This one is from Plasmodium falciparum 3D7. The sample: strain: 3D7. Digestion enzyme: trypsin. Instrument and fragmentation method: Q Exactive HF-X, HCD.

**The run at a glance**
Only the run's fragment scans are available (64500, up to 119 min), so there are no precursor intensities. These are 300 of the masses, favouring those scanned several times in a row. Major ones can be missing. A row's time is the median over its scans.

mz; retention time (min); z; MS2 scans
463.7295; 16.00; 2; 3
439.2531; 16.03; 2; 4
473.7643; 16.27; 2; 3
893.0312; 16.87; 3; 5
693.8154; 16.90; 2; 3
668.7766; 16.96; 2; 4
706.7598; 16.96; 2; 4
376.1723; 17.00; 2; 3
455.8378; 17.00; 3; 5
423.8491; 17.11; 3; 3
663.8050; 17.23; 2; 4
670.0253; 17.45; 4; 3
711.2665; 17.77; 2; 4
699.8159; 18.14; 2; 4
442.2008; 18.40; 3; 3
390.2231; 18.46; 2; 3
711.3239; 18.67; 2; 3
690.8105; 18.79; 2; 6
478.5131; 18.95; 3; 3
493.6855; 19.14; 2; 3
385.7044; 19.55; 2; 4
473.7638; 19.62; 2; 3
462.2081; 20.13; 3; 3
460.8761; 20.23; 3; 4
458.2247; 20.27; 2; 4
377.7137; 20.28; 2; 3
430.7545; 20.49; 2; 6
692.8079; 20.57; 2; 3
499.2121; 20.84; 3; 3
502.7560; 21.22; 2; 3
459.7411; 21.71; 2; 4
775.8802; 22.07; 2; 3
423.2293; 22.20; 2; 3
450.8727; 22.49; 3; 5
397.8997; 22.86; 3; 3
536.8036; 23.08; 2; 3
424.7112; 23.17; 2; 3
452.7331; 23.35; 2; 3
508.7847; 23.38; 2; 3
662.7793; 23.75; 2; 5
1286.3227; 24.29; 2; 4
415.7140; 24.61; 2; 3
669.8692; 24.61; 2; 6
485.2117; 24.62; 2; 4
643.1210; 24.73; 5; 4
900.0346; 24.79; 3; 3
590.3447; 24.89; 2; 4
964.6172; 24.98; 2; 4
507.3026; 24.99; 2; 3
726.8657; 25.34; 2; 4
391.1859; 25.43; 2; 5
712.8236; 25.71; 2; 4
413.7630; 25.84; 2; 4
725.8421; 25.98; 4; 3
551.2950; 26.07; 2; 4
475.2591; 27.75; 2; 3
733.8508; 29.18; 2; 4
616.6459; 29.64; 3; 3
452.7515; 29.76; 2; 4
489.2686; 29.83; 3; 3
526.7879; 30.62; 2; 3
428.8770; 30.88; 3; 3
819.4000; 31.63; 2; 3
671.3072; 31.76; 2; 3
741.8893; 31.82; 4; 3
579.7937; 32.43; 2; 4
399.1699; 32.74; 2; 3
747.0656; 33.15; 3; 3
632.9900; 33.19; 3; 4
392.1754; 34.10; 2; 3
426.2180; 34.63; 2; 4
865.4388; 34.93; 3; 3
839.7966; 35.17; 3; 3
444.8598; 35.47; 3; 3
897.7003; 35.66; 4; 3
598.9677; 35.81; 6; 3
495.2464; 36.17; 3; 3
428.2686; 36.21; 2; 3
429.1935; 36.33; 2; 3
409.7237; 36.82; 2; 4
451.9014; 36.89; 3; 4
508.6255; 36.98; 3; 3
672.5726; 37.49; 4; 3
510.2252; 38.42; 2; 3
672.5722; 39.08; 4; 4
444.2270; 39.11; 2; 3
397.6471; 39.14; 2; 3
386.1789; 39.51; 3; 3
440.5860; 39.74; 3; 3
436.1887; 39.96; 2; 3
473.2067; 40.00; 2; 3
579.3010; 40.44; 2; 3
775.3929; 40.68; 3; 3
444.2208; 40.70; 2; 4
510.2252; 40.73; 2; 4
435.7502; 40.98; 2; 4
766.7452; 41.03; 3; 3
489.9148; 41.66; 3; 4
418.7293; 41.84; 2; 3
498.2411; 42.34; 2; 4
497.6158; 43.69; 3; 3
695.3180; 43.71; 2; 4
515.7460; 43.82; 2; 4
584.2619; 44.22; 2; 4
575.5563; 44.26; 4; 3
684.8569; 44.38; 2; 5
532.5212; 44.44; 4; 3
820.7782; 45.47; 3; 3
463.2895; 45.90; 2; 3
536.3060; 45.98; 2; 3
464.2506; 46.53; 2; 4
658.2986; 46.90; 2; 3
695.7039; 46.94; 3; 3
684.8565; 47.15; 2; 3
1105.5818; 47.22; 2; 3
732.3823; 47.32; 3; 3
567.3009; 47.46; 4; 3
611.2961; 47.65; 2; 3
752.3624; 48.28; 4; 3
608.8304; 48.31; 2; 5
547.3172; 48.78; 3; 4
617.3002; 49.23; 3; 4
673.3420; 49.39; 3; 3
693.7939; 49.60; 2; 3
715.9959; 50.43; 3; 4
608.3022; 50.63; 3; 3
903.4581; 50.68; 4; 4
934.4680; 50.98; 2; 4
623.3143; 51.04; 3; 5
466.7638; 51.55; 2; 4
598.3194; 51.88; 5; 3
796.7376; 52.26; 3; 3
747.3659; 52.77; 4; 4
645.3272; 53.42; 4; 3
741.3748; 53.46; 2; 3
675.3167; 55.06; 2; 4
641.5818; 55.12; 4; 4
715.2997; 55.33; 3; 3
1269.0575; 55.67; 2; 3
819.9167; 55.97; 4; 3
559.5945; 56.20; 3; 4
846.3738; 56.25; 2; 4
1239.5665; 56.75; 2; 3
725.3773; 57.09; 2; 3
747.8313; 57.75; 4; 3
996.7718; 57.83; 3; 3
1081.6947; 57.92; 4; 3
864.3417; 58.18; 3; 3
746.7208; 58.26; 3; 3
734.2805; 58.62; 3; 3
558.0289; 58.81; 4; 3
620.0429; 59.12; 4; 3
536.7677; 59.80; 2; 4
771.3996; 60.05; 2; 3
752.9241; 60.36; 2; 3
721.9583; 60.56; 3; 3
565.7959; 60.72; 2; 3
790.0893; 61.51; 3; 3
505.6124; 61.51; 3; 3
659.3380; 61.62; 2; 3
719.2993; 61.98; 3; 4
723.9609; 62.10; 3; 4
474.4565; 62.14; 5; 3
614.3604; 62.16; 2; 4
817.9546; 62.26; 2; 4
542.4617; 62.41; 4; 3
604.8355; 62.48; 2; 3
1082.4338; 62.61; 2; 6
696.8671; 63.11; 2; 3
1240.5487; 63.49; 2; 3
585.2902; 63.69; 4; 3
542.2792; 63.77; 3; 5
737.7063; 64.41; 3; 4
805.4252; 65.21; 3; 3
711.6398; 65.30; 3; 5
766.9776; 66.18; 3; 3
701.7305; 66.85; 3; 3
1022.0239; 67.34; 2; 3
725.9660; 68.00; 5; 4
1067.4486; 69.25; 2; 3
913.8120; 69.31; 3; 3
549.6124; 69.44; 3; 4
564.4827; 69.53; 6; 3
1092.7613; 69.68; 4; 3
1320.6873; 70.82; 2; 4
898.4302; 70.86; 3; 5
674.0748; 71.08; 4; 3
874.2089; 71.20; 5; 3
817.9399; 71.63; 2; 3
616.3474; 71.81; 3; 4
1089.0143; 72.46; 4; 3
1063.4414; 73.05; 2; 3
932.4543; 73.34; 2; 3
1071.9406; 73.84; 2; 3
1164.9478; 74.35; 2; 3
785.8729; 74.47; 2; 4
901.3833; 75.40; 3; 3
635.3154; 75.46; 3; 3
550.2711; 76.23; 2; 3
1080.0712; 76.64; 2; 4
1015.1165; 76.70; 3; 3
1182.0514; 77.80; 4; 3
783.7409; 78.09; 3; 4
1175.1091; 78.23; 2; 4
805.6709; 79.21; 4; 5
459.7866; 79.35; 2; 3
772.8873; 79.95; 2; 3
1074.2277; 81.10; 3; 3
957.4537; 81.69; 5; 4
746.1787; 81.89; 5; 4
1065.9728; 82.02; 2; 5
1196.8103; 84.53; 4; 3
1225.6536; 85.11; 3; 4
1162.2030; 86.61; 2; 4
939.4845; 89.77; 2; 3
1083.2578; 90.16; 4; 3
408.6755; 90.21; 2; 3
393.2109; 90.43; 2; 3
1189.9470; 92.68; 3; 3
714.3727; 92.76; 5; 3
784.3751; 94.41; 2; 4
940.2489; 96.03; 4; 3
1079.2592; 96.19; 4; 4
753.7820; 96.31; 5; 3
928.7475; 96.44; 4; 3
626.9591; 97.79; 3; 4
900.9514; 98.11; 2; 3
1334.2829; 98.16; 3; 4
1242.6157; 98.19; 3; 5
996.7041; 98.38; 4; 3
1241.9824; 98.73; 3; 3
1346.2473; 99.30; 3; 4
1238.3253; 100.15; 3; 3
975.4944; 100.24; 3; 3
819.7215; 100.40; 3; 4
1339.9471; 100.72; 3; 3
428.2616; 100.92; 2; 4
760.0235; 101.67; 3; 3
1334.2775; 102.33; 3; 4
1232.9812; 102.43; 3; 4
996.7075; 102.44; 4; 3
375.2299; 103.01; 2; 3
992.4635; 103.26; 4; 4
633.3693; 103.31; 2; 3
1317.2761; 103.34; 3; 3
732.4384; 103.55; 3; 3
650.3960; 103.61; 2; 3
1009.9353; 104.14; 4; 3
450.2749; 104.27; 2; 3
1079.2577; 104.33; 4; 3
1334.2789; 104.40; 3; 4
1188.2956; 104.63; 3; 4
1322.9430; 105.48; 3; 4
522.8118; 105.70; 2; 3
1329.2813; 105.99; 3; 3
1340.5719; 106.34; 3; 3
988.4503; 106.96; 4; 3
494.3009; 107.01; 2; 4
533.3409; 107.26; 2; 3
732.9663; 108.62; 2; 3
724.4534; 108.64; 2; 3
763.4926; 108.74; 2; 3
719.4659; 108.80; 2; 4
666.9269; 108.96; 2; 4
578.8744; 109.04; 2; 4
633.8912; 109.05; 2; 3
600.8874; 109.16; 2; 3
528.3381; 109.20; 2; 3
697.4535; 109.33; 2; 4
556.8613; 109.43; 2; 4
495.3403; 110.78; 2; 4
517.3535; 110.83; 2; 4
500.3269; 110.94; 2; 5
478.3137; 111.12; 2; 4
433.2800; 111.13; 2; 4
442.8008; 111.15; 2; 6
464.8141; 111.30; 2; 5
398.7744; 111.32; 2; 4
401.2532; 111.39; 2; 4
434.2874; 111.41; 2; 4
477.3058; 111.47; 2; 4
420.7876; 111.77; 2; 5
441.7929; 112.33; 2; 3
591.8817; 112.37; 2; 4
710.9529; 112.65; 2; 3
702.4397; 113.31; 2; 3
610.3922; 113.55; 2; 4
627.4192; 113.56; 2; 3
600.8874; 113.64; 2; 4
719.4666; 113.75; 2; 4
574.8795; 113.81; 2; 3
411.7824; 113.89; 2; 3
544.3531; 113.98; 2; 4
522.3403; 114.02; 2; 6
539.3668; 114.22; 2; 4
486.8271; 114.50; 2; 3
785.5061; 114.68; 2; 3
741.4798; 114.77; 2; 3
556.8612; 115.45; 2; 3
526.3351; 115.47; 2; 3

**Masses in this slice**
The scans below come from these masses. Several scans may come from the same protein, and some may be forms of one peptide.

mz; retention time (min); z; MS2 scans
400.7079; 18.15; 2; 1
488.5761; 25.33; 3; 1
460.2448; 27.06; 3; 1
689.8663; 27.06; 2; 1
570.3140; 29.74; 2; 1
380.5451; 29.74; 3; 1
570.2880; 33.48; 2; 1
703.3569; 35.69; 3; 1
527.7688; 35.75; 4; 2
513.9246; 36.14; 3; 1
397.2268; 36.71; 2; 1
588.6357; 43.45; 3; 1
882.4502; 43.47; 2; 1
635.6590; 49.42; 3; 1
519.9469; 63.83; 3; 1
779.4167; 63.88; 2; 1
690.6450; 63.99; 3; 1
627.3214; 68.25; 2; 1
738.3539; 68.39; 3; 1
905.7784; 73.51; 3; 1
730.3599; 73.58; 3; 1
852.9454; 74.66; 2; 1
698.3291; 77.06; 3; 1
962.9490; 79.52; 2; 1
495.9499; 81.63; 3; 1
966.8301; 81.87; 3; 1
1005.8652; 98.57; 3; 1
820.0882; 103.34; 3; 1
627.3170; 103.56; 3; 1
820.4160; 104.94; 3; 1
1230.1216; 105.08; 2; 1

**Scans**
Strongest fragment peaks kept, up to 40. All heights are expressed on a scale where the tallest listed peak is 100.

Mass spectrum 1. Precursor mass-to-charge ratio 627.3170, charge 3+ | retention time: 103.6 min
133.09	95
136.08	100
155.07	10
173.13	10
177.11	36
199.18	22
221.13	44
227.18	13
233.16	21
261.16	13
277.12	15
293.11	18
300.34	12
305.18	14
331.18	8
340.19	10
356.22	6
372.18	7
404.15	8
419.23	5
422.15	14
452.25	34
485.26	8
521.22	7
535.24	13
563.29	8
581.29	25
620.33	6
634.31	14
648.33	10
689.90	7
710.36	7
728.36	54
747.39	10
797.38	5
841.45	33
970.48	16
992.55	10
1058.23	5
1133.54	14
Assignments:
| m/z | ion |
|---|---|
| 305.18 | y3 +GTK |
| 452.25 | y4 +F |
| 581.29 | y5 +E |
| 728.36 | y6 +F |
| 841.45 | y7 +I |
| 970.48 | y8 +E |
| 1133.54 | y9 +Y |
| 227.18 | b2 +II |
| 356.22 | b3 +E |
| 485.26 | b4 +E |
| 648.33 | b5 +Y |
| 747.39 | b6 +V |
| 563.29 | y5-H2O |
| 710.36 | y6-H2O |
| 199.18 | a2 |
| 620.33 | a5 |
| 233.16 | int. IF-CO |
| 261.16 | int. IF |
| 277.12 | int. FE |
| 293.11 | int. EY |
| 372.18 | int. IEE |
| 404.15 | int. EEY-H2O |
| 422.15 | int. EEY |
| 521.22 | int. EEYV |
| 535.24 | int. IEEY |
| 136.08 | Y immonium |
Best hit: IIEEYVYEIFEFGTK [near certain]
From: Eukaryotic translation initiation factor 3 subunit C (PF3D7_1206200, Q8I5Y3)

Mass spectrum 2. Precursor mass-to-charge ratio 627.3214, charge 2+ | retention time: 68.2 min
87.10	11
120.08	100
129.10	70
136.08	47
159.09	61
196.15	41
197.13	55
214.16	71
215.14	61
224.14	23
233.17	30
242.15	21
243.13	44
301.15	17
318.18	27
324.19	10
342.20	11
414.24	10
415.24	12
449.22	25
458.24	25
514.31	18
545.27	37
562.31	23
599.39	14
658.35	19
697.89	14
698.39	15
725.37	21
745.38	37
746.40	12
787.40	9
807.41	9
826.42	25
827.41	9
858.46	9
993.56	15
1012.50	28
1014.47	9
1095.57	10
Assignments:
| m/z | ion |
|---|---|
| 318.18 | y3 +NGK |
| 449.22 | y4 +M |
| 562.31 | y5 +L |
| 725.37 | y6 +Y |
| 826.42 | y7 +T |
| 1012.50 | y8 +W |
| 242.15 | b2 +QI |
| 129.10 | y1-H2O |
| 301.15 | y3-NH3 |
| 545.27 | y5-NH3 |
| 224.14 | b2-H2O |
| 214.16 | a2 |
| 136.08 | Y immonium |
| 159.09 | W immonium |
Best hit: QIWTYLMNGK [near certain]
From: Eukaryotic translation initiation factor 3 subunit C (PF3D7_1206200, Q8I5Y3)

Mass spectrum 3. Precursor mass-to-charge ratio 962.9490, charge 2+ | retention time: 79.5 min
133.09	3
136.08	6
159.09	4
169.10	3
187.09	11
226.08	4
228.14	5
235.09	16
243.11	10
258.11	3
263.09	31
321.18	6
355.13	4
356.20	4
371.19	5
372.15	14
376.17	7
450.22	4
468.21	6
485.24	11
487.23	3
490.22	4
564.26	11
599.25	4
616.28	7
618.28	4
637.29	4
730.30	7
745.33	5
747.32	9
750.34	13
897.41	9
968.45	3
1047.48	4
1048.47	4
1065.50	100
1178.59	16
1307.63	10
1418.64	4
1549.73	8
Assignments:
| m/z | ion |
|---|---|
| 321.18 | y3 +SSK |
| 450.22 | y4 +E |
| 564.26 | y5 +N |
| 750.34 | y6 +W |
| 897.41 | y7 +F |
| 968.45 | y8 +A |
| 1065.50 | y9 +P |
| 1178.59 | y10 +I |
| 1307.63 | y11 +E |
| 1549.73 | y13 +NQ |
| 263.09 | b2 +MM |
| 376.17 | b3 +I |
| 490.22 | b4 +N |
| 618.28 | b5 +Q |
| 747.32 | b6 +E |
| 1048.47 | y9-NH3 |
| 730.30 | b6-NH3 |
| 235.09 | a2 |
| 169.10 | int. PA |
| 228.14 | int. IN |
| 243.11 | int. NQ |
| 258.11 | int. QE |
| 356.20 | int. INQ |
| 371.19 | int. QEI |
| 372.15 | int. NQE |
| 485.24 | int. INQE |
| 745.33 | int. PAFWNE |
| 159.09 | W immonium |
Best hit: MMINQEIPAFWNESSK [near certain]
From: Eukaryotic translation initiation factor 3 subunit C (PF3D7_1206200, Q8I5Y3)

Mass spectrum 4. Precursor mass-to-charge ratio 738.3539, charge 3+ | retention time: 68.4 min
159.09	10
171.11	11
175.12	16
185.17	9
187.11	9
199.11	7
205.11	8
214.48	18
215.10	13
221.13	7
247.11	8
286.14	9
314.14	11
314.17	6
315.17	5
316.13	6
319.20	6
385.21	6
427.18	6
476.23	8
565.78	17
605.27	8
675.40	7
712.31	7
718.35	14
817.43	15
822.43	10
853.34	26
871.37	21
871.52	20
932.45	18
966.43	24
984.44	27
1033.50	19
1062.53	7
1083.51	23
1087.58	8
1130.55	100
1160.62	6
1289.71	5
Assignments:
| m/z | ion |
|---|---|
| 175.12 | y1 +R |
| 476.23 | y3 +WD |
| 605.27 | y4 +E |
| 718.35 | y5 +L |
| 817.43 | y6 +V |
| 932.45 | y7 +D |
| 1033.50 | y8 +T |
| 1130.55 | y9 +P |
| 565.78 | y9++ |
| 984.44 | b10 |
| 1083.51 | b11 +V |
| 853.34 | b9-H2O |
| 427.18 | b9-H2O++ |
| 966.43 | b10-H2O |
| 171.11 | int. PT-CO |
| 187.11 | int. DV-CO |
| 199.11 | int. PT |
| 215.10 | int. DV |
| 314.14 | int. PTD |
| 316.13 | int. EW |
| 159.09 | W immonium |
Best hit: ASHENTSGSLVPTDVLEWDR [near certain]
From: histone acetyltransferase (PF3D7_0416400, C0H4A7)

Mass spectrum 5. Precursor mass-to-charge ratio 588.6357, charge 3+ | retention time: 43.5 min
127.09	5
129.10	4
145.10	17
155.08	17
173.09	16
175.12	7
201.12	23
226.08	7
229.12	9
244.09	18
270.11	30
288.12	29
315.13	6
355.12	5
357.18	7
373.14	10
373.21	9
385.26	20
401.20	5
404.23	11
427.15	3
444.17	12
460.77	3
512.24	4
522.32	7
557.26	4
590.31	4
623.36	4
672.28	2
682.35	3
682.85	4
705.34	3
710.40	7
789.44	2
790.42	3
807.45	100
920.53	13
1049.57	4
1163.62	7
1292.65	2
Assignments:
| m/z | ion |
|---|---|
| 175.12 | y1 +R |
| 385.26 | y3 +PI |
| 522.32 | y4 +H |
| 623.36 | y5 +T |
| 710.40 | y6 +S |
| 807.45 | y7 +P |
| 404.23 | y7++ |
| 920.53 | y8 +L |
| 460.77 | y8++ |
| 1049.57 | y9 +E |
| 1163.62 | y10 +N |
| 1292.65 | y11 +E |
| 682.35 | y12++ +A |
| 173.09 | b2 +AT |
| 288.12 | b3 +D |
| 401.20 | b4 +I |
| 789.44 | y7-H2O |
| 790.42 | y7-NH3 |
| 155.08 | b2-H2O |
| 270.11 | b3-H2O |
| 145.10 | a2 |
| 373.21 | a4 |
| 201.12 | int. DI-CO |
| 226.08 | int. EN-H2O |
| 229.12 | int. DI |
| 244.09 | int. EN |
| 315.13 | int. AEN |
| 355.12 | int. ENE-H2O |
| 357.18 | int. NEL |
| 373.14 | int. ENE |
| 444.17 | int. AENE |
| 682.85 | y12++ isotope |
Best hit: ATDIAENELPSTHPIR [near certain]
From: 14-3-3 protein I (14-3-3I, C0H4V6)

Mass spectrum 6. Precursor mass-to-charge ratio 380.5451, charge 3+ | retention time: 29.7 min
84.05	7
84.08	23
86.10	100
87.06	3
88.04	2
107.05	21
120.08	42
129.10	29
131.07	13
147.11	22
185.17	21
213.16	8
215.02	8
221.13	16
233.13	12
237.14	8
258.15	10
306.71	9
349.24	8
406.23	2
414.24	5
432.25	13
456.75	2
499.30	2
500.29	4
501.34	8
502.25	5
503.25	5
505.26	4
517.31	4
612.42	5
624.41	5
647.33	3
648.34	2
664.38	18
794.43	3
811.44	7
Assignments:
| m/z | ion |
|---|---|
| 147.11 | y1 +K |
| 517.31 | y4 +QNK |
| 664.38 | y5 +F |
| 811.44 | y6 +F |
| 406.23 | y6++ |
| 456.75 | y7++ +T |
| 129.10 | y1-H2O |
| 499.30 | y4-H2O |
| 500.29 | y4-NH3 |
| 794.43 | y6-NH3 |
| 505.26 | y8-NH3++ |
| 84.05 | Q-NH3 immonium |
| 84.08 | K-NH3 immonium |
| 86.10 | L/I immonium |
| 87.06 | N immonium |
| 120.08 | F immonium |
Best hit: LNTFFQNKK [near certain]
From: Pfmc-2TM Maurer's cleft two transmembrane protein (PF3D7_0601200, C6KSL5)

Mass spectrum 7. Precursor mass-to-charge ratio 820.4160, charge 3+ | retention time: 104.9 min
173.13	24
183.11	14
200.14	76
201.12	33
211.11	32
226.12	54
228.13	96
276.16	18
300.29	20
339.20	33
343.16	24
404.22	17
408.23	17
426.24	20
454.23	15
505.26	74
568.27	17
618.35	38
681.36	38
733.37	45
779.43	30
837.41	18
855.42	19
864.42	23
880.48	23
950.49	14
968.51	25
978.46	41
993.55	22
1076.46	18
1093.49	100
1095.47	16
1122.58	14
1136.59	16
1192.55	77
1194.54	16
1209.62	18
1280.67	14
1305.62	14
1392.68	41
Assignments:
| m/z | ion |
|---|---|
| 276.16 | y2 +EK |
| 404.22 | y3 +Q |
| 505.26 | y4 +T |
| 618.35 | y5 +I |
| 733.37 | y6 +D |
| 864.42 | y7 +M |
| 978.46 | y8 +N |
| 1093.49 | y9 +D |
| 1192.55 | y10 +V |
| 1305.62 | y11 +L |
| 1392.68 | y12 +S |
| 228.13 | b2 +NL |
| 343.16 | b3 +D |
| 568.27 | b5 +PQ |
| 681.36 | b6 +I |
| 855.42 | b8 +SS |
| 968.51 | b9 +L |
| 1076.46 | y9-NH3 |
| 211.11 | b2-NH3 |
| 837.41 | b8-H2O |
| 950.49 | b9-H2O |
| 1136.59 | b11-H2O |
| 200.14 | a2 |
| 173.13 | int. IS-CO |
| 183.11 | int. IS-H2O |
| 201.12 | int. IS |
| 226.12 | int. PQ |
| 339.20 | int. PQI |
| 426.24 | int. PQIS |
| 454.23 | int. LDPQ |
Best hit: NLDPQISSLVSLVDNMDITQEK [near certain]
From: a variant or close relative of Pfmc-2TM Maurer's cleft two transmembrane protein (PF3D7_0601200, C6KSL5)

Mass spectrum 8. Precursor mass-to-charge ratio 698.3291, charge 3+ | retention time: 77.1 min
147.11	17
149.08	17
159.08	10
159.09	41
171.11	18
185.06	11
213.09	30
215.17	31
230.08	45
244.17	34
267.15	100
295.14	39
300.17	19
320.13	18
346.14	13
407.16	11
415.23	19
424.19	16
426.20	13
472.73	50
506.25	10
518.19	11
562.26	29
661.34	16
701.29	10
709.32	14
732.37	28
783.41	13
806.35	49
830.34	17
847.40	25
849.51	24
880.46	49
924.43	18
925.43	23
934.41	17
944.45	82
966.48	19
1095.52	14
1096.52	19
Assignments:
| m/z | ion |
|---|---|
| 147.11 | y1 +K |
| 506.25 | y4 +TEE |
| 806.35 | y7 +GDQ |
| 934.41 | y8 +Q |
| 230.08 | b2 +DN |
| 426.20 | b4-H2O |
| 159.09 | W immonium |
Best hit: DNLTLWTSDLQGDQTEEK [very likely]
From: 14-3-3 protein I (14-3-3I, C0H4V6)

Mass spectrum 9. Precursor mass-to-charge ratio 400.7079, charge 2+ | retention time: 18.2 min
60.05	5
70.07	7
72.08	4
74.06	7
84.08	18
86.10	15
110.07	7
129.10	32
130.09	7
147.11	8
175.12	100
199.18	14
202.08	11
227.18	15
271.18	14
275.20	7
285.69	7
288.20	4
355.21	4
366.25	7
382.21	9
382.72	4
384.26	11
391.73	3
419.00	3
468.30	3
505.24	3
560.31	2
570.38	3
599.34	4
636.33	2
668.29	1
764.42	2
Assignments:
| m/z | ion |
|---|---|
| 147.11 | y1 +K |
| 355.21 | y3 +AH |
| 468.30 | y4 +L |
| 599.34 | y5 +M |
| 202.08 | b2 +SN |
| 129.10 | y1-H2O |
| 130.09 | y1-NH3 |
| 60.05 | a1 |
| 84.08 | K-NH3 immonium |
| 86.10 | L/I immonium |
| 110.07 | H immonium |
Best hit: SNMLAHK [likely]
From: Coatomer subunit delta (PF3D7_1134800, Q8II16), if the peptide is right

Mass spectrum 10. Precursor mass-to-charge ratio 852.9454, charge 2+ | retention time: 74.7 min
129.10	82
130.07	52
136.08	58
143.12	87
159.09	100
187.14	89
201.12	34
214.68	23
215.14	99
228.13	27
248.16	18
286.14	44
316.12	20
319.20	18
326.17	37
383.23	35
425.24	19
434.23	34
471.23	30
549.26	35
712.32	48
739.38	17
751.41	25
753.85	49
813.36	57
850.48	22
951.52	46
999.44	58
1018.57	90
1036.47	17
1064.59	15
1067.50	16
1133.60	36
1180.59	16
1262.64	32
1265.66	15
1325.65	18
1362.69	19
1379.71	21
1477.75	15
Assignments:
| m/z | ion |
|---|---|
| 751.41 | y6 |
| 850.48 | y7 +V |
| 1018.57 | y9 +PA |
| 1133.60 | y10 +D |
| 1262.64 | y11 +E |
| 326.17 | b3-H2O |
| 425.24 | b4-H2O |
| 215.14 | a2 |
Best hit: EITVEDPAVSFTQLR [very likely]
From: histone acetyltransferase (PF3D7_0416400, C0H4A7)

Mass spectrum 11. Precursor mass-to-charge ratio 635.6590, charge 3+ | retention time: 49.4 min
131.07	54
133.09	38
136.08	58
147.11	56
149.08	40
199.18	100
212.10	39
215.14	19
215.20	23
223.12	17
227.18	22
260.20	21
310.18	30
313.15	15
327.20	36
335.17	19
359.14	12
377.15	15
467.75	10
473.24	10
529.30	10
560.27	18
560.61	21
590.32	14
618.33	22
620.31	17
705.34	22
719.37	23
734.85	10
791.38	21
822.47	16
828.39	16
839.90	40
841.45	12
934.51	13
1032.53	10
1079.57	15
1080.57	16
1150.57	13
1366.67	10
Assignments:
| m/z | ion |
|---|---|
| 147.11 | y1 +K |
| 310.18 | y2 +Y |
| 473.24 | y3 +Y |
| 620.31 | y4 +F |
| 719.37 | y5 +V |
| 934.51 | y7 +SK |
| 467.75 | y7++ |
| 1150.57 | y9 +SE |
| 1366.67 | y11 +SE |
| 791.38 | y13++ +NT |
| 839.90 | y14++ +P |
| 560.27 | y14+++ |
| 227.18 | b2 +LI |
| 199.18 | a2 |
| 212.10 | int. PN |
| 313.15 | int. PNT |
| 136.08 | Y immonium |
Best hit: LIPNTSESESKVFYYK [near certain]
From: 14-3-3 protein I (14-3-3I, C0H4V6)

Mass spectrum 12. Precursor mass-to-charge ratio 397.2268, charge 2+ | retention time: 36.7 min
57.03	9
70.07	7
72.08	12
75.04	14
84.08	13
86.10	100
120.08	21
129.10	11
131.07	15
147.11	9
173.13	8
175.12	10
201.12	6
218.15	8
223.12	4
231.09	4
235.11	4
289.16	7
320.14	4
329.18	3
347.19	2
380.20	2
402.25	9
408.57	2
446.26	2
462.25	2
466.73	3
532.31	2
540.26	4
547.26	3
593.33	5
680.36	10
Assignments:
| m/z | ion |
|---|---|
| 147.11 | y1 +K |
| 218.15 | y2 +A |
| 347.19 | y3 +E |
| 446.26 | y4 +V |
| 593.33 | y5 +F |
| 680.36 | y6 +S |
| 201.12 | b2 +IS |
| 129.10 | y1-H2O |
| 329.18 | y3-H2O |
| 173.13 | a2 |
| 235.11 | int. SF |
| 72.08 | V immonium |
| 84.08 | K-NH3 immonium |
| 86.10 | L/I immonium |
| 120.08 | F immonium |
Best hit: ISFVEAK [near certain]
From: Uncharacterized protein (PF3D7_1128000.1, Q8II83)

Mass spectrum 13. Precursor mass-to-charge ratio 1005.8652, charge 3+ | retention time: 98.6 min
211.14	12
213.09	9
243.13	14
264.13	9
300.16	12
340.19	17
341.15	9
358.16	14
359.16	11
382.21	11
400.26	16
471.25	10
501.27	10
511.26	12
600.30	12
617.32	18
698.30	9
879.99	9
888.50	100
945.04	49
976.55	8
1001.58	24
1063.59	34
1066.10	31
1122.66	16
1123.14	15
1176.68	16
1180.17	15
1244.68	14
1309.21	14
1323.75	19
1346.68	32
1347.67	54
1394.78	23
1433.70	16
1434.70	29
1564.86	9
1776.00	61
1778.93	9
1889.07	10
Assignments: no assignments
Best hit: unidentified

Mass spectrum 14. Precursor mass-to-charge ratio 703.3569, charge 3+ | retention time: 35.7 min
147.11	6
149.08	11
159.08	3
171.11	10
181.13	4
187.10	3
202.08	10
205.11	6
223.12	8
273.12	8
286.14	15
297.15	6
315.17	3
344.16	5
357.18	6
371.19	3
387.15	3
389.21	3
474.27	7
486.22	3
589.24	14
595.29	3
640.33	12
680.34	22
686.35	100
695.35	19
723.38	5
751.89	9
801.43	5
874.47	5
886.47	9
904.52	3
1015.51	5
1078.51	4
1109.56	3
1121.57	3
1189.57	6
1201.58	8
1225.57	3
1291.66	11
Assignments:
| m/z | ion |
|---|---|
| 147.11 | y1 +K |
| 723.38 | y13++ |
| 751.89 | y14++ +G |
| 801.43 | y15++ +V |
| 202.08 | b2 +NS |
| 273.12 | b3 +A |
| 344.16 | b4 +A |
Best hit: NSAAYVGPSNNEHAISHVLK [very likely]
From: Haloacid dehalogenase-like hydrolase (PF3D7_1033400, Q8IJ74)

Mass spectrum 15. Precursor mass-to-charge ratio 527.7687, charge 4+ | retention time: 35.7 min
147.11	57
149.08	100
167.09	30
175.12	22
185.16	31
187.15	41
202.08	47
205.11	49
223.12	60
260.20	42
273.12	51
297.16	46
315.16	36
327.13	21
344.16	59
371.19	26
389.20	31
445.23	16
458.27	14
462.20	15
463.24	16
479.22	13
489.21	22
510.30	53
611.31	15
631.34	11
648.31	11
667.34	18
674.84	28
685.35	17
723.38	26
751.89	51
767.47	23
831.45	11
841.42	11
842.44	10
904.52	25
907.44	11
Same neutral mass as scan 14, in a different charge state and at about the same time. Recurring here: scan 14's b2, b3, b4, y1, y13++ and y14++.
Assignments:
| m/z | ion |
|---|---|
| 147.11 | y1 +K |
| 260.20 | y2 +L |
| 767.47 | y7 |
| 904.52 | y8 +H |
| 631.34 | y11++ +NNE |
| 674.84 | y12++ +S |
| 723.38 | y13++ +P |
| 751.89 | y14++ +G |
| 202.08 | b2 +NS |
| 273.12 | b3 +A |
| 344.16 | b4 +A |
| 327.13 | b4-NH3 |
| 489.21 | b5-H2O |
Best hit: NSAAYVGPSNNEHAISHVLK [near certain]
From: Haloacid dehalogenase-like hydrolase (PF3D7_1033400, Q8IJ74)

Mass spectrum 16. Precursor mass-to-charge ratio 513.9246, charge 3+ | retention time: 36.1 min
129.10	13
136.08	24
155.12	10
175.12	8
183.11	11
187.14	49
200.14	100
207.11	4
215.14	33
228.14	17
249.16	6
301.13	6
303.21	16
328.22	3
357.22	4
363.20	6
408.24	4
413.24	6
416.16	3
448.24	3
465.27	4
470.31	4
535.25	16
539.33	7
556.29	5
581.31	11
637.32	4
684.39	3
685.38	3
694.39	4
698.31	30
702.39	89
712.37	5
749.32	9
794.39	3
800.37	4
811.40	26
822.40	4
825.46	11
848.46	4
Assignments:
| m/z | ion |
|---|---|
| 175.12 | y1 +R |
| 303.21 | y2 +K |
| 581.31 | y4 +YD |
| 694.39 | y5 +I |
| 848.46 | y7 +GP |
| 301.13 | b2 +YH |
| 416.16 | b3 +D |
| 749.32 | b6 +LYG |
| 136.08 | Y immonium |
Best hit: YHDLYGPIYDKR [very likely]
From: Nucleosome assembly protein (PF3D7_1203700, Q8I608)

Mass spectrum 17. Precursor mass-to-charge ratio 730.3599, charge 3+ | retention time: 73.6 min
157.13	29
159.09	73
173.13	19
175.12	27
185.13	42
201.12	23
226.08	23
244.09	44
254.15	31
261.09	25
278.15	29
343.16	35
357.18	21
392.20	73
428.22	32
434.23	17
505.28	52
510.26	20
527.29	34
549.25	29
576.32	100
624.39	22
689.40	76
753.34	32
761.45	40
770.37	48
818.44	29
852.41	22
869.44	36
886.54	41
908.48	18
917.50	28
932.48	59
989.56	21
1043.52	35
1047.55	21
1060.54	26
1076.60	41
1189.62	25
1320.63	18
Assignments:
| m/z | ion |
|---|---|
| 278.15 | y2 +MK |
| 392.20 | y3 +N |
| 505.28 | y4 +L |
| 576.32 | y5 +A |
| 689.40 | y6 +L |
| 818.44 | y7 +E |
| 932.48 | y8 +N |
| 1060.54 | y9 +Q |
| 1320.63 | y11 +ME |
| 185.13 | b2 +LA |
| 428.22 | b4 +EN |
| 527.29 | b5 +V |
| 770.37 | b7 +NE |
| 869.44 | b8 +V |
| 1043.52 | y9-NH3 |
| 510.26 | b5-NH3 |
| 753.34 | b7-NH3 |
| 852.41 | b8-NH3 |
| 157.13 | a2 |
| 226.08 | int. EN-H2O |
| 244.09 | int. EN |
| 261.09 | int. ME |
| 343.16 | int. ENV |
| 357.18 | int. NEL |
Best hit: LAENVNEVMEQNELALNMK [near certain]
From: Eukaryotic translation initiation factor 3 subunit C (PF3D7_1206200, Q8I5Y3)

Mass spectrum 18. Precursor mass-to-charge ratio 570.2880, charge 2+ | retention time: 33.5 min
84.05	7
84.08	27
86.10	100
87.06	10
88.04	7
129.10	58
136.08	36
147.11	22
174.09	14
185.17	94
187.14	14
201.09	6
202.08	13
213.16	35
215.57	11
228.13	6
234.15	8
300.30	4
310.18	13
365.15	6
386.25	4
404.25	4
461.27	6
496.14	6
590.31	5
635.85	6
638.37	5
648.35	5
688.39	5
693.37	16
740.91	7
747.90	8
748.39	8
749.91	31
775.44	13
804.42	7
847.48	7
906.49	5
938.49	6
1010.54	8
Assignments:
| m/z | ion |
|---|---|
| 147.11 | y1 +K |
| 234.15 | y2 +S |
| 461.27 | y4 +NI |
| 688.39 | y6 +NI |
| 775.44 | y7 +S |
| 938.49 | y8 +Y |
| 202.08 | b2 +NS |
| 365.15 | b3 +Y |
| 129.10 | y1-H2O |
| 87.06 | a1 |
| 174.09 | a2 |
| 84.08 | K-NH3 immonium |
| 86.10 | L/I immonium |
| 136.08 | Y immonium |
Best hit: NSYSNINISK [near certain]
From: Pre-mRNA-splicing regulator, putative (PF3D7_1230800, Q8I5B2)

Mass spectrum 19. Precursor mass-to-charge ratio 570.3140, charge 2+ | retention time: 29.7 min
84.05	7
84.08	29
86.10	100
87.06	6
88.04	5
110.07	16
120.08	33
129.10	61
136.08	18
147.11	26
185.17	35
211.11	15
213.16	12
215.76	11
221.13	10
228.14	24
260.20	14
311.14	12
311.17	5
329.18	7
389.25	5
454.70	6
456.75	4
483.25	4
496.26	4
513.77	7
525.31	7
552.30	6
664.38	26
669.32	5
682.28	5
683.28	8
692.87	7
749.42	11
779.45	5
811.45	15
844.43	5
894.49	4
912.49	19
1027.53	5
Same neutral mass as scan 6, at another charge and at about the same time. The peaks in common include scan 6's y1, y5, y6 and y7++.
Assignments:
| m/z | ion |
|---|---|
| 147.11 | y1 +K |
| 389.25 | y3 +NK |
| 664.38 | y5 +FQ |
| 811.45 | y6 +F |
| 912.49 | y7 +T |
| 456.75 | y7++ |
| 513.77 | y8++ +N |
| 228.14 | b2 +LN |
| 329.18 | b3 +T |
| 129.10 | y1-H2O |
| 894.49 | y7-H2O |
| 211.11 | b2-NH3 |
| 311.17 | b3-H2O |
| 84.05 | Q-NH3 immonium |
| 84.08 | K-NH3 immonium |
| 86.10 | L/I immonium |
| 87.06 | N immonium |
| 120.08 | F immonium |
Best hit: LNTFFQNKK [near certain]
From: Pfmc-2TM Maurer's cleft two transmembrane protein (PF3D7_0601200, C6KSL5)

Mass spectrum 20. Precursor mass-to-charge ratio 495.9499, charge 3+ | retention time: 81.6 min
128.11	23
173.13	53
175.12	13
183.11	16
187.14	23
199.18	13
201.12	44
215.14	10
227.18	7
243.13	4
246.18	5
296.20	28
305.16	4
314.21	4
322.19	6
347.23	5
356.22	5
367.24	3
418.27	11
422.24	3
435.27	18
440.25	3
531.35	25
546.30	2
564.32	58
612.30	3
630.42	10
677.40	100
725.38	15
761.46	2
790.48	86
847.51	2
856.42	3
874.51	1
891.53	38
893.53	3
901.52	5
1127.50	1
Assignments:
| m/z | ion |
|---|---|
| 246.18 | y2 +VK |
| 347.23 | y3 +T |
| 418.27 | y4 +A |
| 531.35 | y5 +L |
| 630.42 | y6 +V |
| 761.46 | y7 +M |
| 440.25 | b5 |
| 725.38 | b8 +LGD |
| 856.42 | b9 +M |
| 201.12 | y4-NH3++ |
| 422.24 | b5-H2O |
Best hit: LPAASLGDMVLATVK [near certain]
From: 60S ribosomal protein L23, putative (PF3D7_1331800, Q8IE09)

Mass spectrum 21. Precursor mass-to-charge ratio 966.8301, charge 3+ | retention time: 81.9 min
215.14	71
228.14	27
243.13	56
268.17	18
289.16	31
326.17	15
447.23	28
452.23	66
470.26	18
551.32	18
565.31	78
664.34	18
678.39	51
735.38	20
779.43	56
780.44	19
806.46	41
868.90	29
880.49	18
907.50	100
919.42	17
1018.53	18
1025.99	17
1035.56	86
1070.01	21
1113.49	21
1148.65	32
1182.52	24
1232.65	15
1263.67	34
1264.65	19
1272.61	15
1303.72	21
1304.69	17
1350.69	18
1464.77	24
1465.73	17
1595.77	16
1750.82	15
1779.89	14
Assignments:
| m/z | ion |
|---|---|
| 289.16 | y2 +NR |
| 452.23 | y3 +Y |
| 565.31 | y4 +L |
| 678.39 | y5 +I |
| 806.46 | y6 +Q |
| 907.50 | y7 +T |
| 1035.56 | y8 +Q |
| 1148.65 | y9 +I |
| 1263.67 | y10 +D |
| 1350.69 | y11 +S |
| 1464.77 | y12 +N |
| 1595.77 | y13 +M |
| 1779.89 | y15 +LA |
| 243.13 | b2 +EL |
| 470.26 | b4 +LN |
| 1750.82 | b16 |
| 1018.53 | y8-NH3 |
| 551.32 | b5-H2O |
| 215.14 | a2 |
| 228.14 | int. LN |
Best hit: ELLNVANVHELAMNSDIQTQILYNR [near certain]
From: Eukaryotic translation initiation factor 3 subunit C (PF3D7_1206200, Q8I5Y3)

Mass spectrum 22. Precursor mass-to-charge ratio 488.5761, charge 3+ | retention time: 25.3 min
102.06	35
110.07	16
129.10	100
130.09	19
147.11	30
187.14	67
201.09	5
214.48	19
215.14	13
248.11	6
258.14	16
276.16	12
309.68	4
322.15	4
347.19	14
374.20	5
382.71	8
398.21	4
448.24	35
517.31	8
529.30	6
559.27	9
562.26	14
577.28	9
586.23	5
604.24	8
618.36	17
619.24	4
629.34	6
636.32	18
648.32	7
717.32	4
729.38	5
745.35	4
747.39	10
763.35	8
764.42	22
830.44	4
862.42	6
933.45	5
Assignments:
| m/z | ion |
|---|---|
| 517.31 | y4 |
| 618.36 | y5 +T |
| 309.68 | y5++ |
| 747.39 | y6 +E |
| 374.20 | y6++ |
| 604.24 | b5 |
| 717.32 | b6 +I |
| 729.38 | y6-H2O |
| 586.23 | b5-H2O |
| 102.06 | E immonium |
| 110.07 | H immonium |
Best hit: SDHTYIETDKVR [very likely]
From: Coatomer subunit delta (PF3D7_1134800, Q8II16)

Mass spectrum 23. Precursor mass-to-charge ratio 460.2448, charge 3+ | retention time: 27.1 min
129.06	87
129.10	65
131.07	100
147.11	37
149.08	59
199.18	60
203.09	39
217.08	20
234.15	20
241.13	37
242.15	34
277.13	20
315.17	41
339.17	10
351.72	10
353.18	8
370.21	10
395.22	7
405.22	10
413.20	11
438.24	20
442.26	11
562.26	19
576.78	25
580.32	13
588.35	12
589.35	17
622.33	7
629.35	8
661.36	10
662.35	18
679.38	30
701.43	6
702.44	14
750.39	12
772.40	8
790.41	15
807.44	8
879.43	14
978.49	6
Assignments:
| m/z | ion |
|---|---|
| 147.11 | y1 +K |
| 234.15 | y2 +S |
| 622.33 | y5 +KEM |
| 750.39 | y6 +Q |
| 879.43 | y7 +E |
| 978.49 | y8 +V |
| 576.78 | y10++ +SS |
| 629.35 | b6 |
| 129.10 | y1-H2O |
| 199.18 | a2 |
Best hit: IISSVEQKEMSK [near certain]
From: 14-3-3 protein I (14-3-3I, C0H4V6)
Further peaks fit a co-eluting peptide: LQQIYQK, charge 2, m/z 460.76; its peaks: b2 242.15, b3 370.21, y3 438.24, y5 679.38, y6 807.44

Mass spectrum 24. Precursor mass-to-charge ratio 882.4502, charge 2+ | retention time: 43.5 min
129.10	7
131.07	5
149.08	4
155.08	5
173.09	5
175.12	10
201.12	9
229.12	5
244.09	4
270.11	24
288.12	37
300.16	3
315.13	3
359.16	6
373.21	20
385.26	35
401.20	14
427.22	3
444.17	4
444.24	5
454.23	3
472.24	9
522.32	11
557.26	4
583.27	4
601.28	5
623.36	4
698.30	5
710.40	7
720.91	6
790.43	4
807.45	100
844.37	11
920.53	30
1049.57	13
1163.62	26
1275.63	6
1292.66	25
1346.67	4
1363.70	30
The same neutral mass as scan 5, in a different charge state and at about the same time. Shared peaks include scan 5's y4, y5, y6, y7, y8, y9, y10 and y11.
Assignments:
| m/z | ion |
|---|---|
| 175.12 | y1 +R |
| 385.26 | y3 +PI |
| 522.32 | y4 +H |
| 623.36 | y5 +T |
| 710.40 | y6 +S |
| 807.45 | y7 +P |
| 920.53 | y8 +L |
| 1049.57 | y9 +E |
| 1163.62 | y10 +N |
| 1292.66 | y11 +E |
| 1363.70 | y12 +A |
| 173.09 | b2 +AT |
| 288.12 | b3 +D |
| 401.20 | b4 +I |
| 472.24 | b5 +A |
| 601.28 | b6 +E |
| 844.37 | b8 +NE |
| 790.43 | y7-NH3 |
| 1275.63 | y11-NH3 |
| 1346.67 | y12-NH3 |
| 155.08 | b2-H2O |
| 270.11 | b3-H2O |
| 454.23 | b5-H2O |
| 583.27 | b6-H2O |
| 698.30 | b7-NH3 |
| 373.21 | a4 |
| 444.24 | a5 |
| 201.12 | int. DI-CO |
| 229.12 | int. DI |
| 244.09 | int. EN |
| 300.16 | int. DIA |
| 315.13 | int. AEN |
| 427.22 | int. ELPS |
| 444.17 | int. AENE |
Best hit: ATDIAENELPSTHPIR [near certain]
From: 14-3-3 protein I (14-3-3I, C0H4V6)

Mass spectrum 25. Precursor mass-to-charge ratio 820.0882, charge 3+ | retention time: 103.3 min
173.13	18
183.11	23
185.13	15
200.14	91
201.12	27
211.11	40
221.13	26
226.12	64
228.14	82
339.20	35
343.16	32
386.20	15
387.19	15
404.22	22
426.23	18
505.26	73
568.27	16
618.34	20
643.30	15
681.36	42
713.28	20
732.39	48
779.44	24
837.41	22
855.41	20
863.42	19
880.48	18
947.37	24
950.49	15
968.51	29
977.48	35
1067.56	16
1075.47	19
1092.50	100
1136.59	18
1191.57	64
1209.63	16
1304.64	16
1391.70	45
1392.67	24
Assignments:
| m/z | ion |
|---|---|
| 404.22 | y3 +QEK |
| 505.26 | y4 +T |
| 618.34 | y5 +I |
| 732.39 | y6 +N |
| 863.42 | y7 +M |
| 977.48 | y8 +N |
| 1092.50 | y9 +D |
| 1191.57 | y10 +V |
| 1304.64 | y11 +L |
| 1391.70 | y12 +S |
| 228.14 | b2 +NL |
| 343.16 | b3 +D |
| 568.27 | b5 +PQ |
| 681.36 | b6 +I |
| 855.41 | b8 +SS |
| 968.51 | b9 +L |
| 386.20 | y3-H2O |
| 387.19 | y3-NH3 |
| 1075.47 | y9-NH3 |
| 211.11 | b2-NH3 |
| 837.41 | b8-H2O |
| 950.49 | b9-H2O |
| 1136.59 | b11-H2O |
| 200.14 | a2 |
| 173.13 | int. IS-CO |
| 183.11 | int. IS-H2O |
| 201.12 | int. IS |
| 226.12 | int. PQ |
| 339.20 | int. PQI |
| 426.23 | int. PQIS |
Best hit: NLDPQISSLVSLVDNMNITQEK [near certain]
From: a variant or close relative of Pfmc-2TM Maurer's cleft two transmembrane protein (PF3D7_0601200, C6KSL5)

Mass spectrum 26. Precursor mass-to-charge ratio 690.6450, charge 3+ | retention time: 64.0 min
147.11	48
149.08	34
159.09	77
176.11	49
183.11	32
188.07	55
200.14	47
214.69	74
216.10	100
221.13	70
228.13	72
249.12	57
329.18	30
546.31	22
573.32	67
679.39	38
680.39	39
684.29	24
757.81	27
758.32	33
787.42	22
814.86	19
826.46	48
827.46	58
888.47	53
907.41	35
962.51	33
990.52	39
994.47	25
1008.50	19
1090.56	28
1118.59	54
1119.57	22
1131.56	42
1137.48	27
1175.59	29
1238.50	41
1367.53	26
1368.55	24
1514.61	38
Assignments:
| m/z | ion |
|---|---|
| 147.11 | y1 +K |
| 546.31 | y4 +RGW |
| 907.41 | y7 +MDD |
| 1137.48 | y9 +DD |
| 1238.50 | y10 +T |
| 1367.53 | y11 +E |
| 684.29 | y11++ |
| 1514.61 | y12 +F |
| 757.81 | y12++ |
| 228.13 | b2 +IN |
| 329.18 | b3 +T |
| 200.14 | a2 |
| 159.09 | W immonium |
| 758.32 | y12++ isotope |
Best hit: INTNIFETDDMDDRGWK [near certain]
From: Transmembrane 9 superfamily member (PF3D7_1021400, A0A143ZZU2)

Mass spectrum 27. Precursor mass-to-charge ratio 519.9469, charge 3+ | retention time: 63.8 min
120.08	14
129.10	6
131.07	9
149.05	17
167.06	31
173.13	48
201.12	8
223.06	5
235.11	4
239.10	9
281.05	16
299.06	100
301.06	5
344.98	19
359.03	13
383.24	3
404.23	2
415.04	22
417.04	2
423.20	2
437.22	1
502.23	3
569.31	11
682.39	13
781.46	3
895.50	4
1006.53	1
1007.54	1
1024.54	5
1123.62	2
Assignments:
| m/z | ion |
|---|---|
| 383.24 | y3 +HVK |
| 569.31 | y5 +GE |
| 682.39 | y6 +I |
| 781.46 | y7 +V |
| 895.50 | y8 +N |
| 1024.54 | y9 +E |
| 1123.62 | y10 +V |
| 201.12 | b2 +SI |
| 129.10 | y1-H2O |
| 1006.53 | y9-H2O |
| 173.13 | a2 |
| 423.20 | int. GEHV |
| 437.22 | int. IGEH |
| 120.08 | F immonium |
| 1007.54 | y9-H2O isotope |
Best hit: SIFSVENVIGEHVK [near certain]
From: Haloacid dehalogenase-like hydrolase (PF3D7_1033400, Q8IJ74)

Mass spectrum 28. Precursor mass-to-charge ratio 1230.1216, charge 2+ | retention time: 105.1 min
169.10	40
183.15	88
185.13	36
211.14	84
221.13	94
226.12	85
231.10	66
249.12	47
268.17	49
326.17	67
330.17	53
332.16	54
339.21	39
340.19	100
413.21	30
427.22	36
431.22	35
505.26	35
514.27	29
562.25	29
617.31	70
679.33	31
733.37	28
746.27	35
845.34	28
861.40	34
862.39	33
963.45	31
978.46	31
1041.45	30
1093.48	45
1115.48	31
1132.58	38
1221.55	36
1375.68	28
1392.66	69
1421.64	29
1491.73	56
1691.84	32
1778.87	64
The same neutral mass as scan 7, in a different charge state and at about the same time. Shared peaks include scan 7's y4, y6, y8, y9 and y12.
Assignments:
| m/z | ion |
|---|---|
| 505.26 | y4 |
| 733.37 | y6 +DI |
| 978.46 | y8 +NM |
| 1093.48 | y9 +D |
| 1392.66 | y12 +SLV |
| 1491.73 | y13 +V |
| 1691.84 | y15 +SL |
| 1778.87 | y16 +S |
Best hit: NLDPQISSLVSLVDNMDITQEK [very likely]
From: a variant or close relative of Pfmc-2TM Maurer's cleft two transmembrane protein (PF3D7_0601200, C6KSL5)

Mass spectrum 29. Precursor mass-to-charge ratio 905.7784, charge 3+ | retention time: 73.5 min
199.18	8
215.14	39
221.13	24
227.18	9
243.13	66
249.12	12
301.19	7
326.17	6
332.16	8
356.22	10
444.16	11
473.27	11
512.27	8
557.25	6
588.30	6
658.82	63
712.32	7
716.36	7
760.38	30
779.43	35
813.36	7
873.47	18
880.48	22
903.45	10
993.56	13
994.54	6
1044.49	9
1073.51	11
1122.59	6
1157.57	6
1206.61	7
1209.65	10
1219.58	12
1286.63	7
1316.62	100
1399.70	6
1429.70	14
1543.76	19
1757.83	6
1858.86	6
Assignments: no assignments
Best hit: no confident match

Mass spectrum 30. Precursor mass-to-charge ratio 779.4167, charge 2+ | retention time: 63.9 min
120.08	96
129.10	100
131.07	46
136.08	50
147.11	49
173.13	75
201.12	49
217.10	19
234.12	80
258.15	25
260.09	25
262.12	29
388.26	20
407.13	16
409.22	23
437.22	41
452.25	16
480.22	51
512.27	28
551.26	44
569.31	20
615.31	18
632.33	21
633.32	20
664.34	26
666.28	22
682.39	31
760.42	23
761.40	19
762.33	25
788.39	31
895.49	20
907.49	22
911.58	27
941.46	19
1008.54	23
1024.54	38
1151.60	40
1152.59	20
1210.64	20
Same neutral mass as scan 27, at another charge and at about the same time. Shared peaks include scan 27's b2, y5, y6, y8 and y9.
Assignments:
| m/z | ion |
|---|---|
| 147.11 | y1 +K |
| 569.31 | y5 |
| 682.39 | y6 +I |
| 895.49 | y8 +NV |
| 1024.54 | y9 +E |
| 1210.64 | y11 +SV |
| 201.12 | b2 +SI |
| 129.10 | y1-H2O |
| 173.13 | a2 |
| 437.22 | int. IGEH |
| 120.08 | F immonium |
Best hit: SIFSVENVIGEHVK [near certain]
From: Haloacid dehalogenase-like hydrolase (PF3D7_1033400, Q8IJ74)

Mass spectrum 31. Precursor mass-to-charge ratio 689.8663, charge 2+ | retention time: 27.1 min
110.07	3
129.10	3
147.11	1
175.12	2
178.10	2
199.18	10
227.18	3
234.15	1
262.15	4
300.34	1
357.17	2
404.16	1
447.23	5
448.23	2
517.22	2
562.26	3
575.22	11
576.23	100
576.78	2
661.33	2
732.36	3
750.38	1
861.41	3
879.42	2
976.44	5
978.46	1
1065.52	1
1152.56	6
The same neutral mass as scan 23, in a different charge state and at about the same time. Shared peaks include that scan's y1, y2, y6, y7 and y10++.
Assignments:
| m/z | ion |
|---|---|
| 147.11 | y1 +K |
| 234.15 | y2 +S |
| 750.38 | y6 |
| 879.42 | y7 +E |
| 1065.52 | y9 +SV |
| 1152.56 | y10 +S |
| 576.78 | y10++ |
| 227.18 | b2 +II |
| 129.10 | y1-H2O |
| 732.36 | y6-H2O |
| 861.41 | y7-H2O |
| 199.18 | a2 |
Best hit: IISSVEQKEMSK [near certain]
From: 14-3-3 protein I (14-3-3I, C0H4V6)

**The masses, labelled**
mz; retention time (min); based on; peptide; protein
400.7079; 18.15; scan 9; SNMLAHK (uncertain); Coatomer subunit delta (Q8II16), if the peptide is right
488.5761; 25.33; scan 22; SDHTYIETDKVR; Coatomer subunit delta (Q8II16)
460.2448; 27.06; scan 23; IISSVEQKEMSK; 14-3-3I
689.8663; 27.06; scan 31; IISSVEQKEMSK; 14-3-3I
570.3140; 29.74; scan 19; LNTFFQNKK; Pfmc-2TM Maurer's cleft two transmembrane protein (C6KSL5)
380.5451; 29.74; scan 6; LNTFFQNKK; Pfmc-2TM Maurer's cleft two transmembrane protein (C6KSL5)
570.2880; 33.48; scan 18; NSYSNINISK; Pre-mRNA-splicing regulator, putative (Q8I5B2)
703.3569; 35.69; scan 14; NSAAYVGPSNNEHAISHVLK; Haloacid dehalogenase-like hydrolase (Q8IJ74)
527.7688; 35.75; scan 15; NSAAYVGPSNNEHAISHVLK; Haloacid dehalogenase-like hydrolase (Q8IJ74)
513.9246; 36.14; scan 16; YHDLYGPIYDKR; Nucleosome assembly protein (Q8I608)
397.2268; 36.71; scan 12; ISFVEAK; Uncharacterized protein (Q8II83)
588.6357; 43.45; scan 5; ATDIAENELPSTHPIR; 14-3-3I
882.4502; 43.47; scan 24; ATDIAENELPSTHPIR; 14-3-3I
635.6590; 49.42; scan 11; LIPNTSESESKVFYYK; 14-3-3I
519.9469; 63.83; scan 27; SIFSVENVIGEHVK; Haloacid dehalogenase-like hydrolase (Q8IJ74)
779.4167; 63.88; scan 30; SIFSVENVIGEHVK; Haloacid dehalogenase-like hydrolase (Q8IJ74)
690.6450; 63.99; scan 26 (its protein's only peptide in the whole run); INTNIFETDDMDDRGWK; Transmembrane 9 superfamily member (A0A143ZZU2) (rests on one peptide)
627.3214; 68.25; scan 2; QIWTYLMNGK; Eukaryotic translation initiation factor 3 subunit C (Q8I5Y3)
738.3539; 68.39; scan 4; ASHENTSGSLVPTDVLEWDR; histone acetyltransferase (C0H4A7)
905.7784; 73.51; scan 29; no label; -
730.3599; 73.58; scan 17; LAENVNEVMEQNELALNMK; Eukaryotic translation initiation factor 3 subunit C (Q8I5Y3)
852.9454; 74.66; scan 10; EITVEDPAVSFTQLR; histone acetyltransferase (C0H4A7)
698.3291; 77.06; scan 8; DNLTLWTSDLQGDQTEEK; 14-3-3I
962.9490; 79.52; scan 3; MMINQEIPAFWNESSK; Eukaryotic translation initiation factor 3 subunit C (Q8I5Y3)
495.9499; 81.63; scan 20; LPAASLGDMVLATVK; 60S ribosomal protein L23, putative (Q8IE09)
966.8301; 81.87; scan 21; ELLNVANVHELAMNSDIQTQILYNR; Eukaryotic translation initiation factor 3 subunit C (Q8I5Y3)
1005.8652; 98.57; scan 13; no label; -
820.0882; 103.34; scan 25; NLDPQISSLVSLVDNMNITQEK; a variant or close relative of Pfmc-2TM Maurer's cleft two transmembrane protein (C6KSL5)
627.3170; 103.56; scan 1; IIEEYVYEIFEFGTK; Eukaryotic translation initiation factor 3 subunit C (Q8I5Y3)
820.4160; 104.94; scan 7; NLDPQISSLVSLVDNMDITQEK; a variant or close relative of Pfmc-2TM Maurer's cleft two transmembrane protein (C6KSL5)
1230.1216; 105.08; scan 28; NLDPQISSLVSLVDNMDITQEK; a variant or close relative of Pfmc-2TM Maurer's cleft two transmembrane protein (C6KSL5)

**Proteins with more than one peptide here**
- Scans 1, 2, 3, 17 and 21: 5 peptides of Eukaryotic translation initiation factor 3 subunit C (PF3D7_1206200, Q8I5Y3). These scans cover residues 545-554, 601-615, 640-664, 874-889 and 908-926 of its 984 residues.
- Scans 4 and 10: 2 peptides of histone acetyltransferase (PF3D7_0416400, C0H4A7). These scans cover residues 249-268 and 1073-1087 of its 1259 residues.
- Scans 5, 8, 11, 23, 24 and 31: 4 peptides of 14-3-3 protein I (14-3-3I, C0H4V6). These scans cover residues 74-85, 120-135, 167-182 and 238-255 of its 262 residues.
- Scans 6, 7, 19, 25 and 28: 3 peptides of Pfmc-2TM Maurer's cleft two transmembrane protein (PF3D7_0601200, C6KSL5) or of its close relatives.
- Scans 14, 15, 27 and 30: 2 peptides of Haloacid dehalogenase-like hydrolase (PF3D7_1033400, Q8IJ74). These scans cover residues 64-77 and 264-283 of its 288 residues.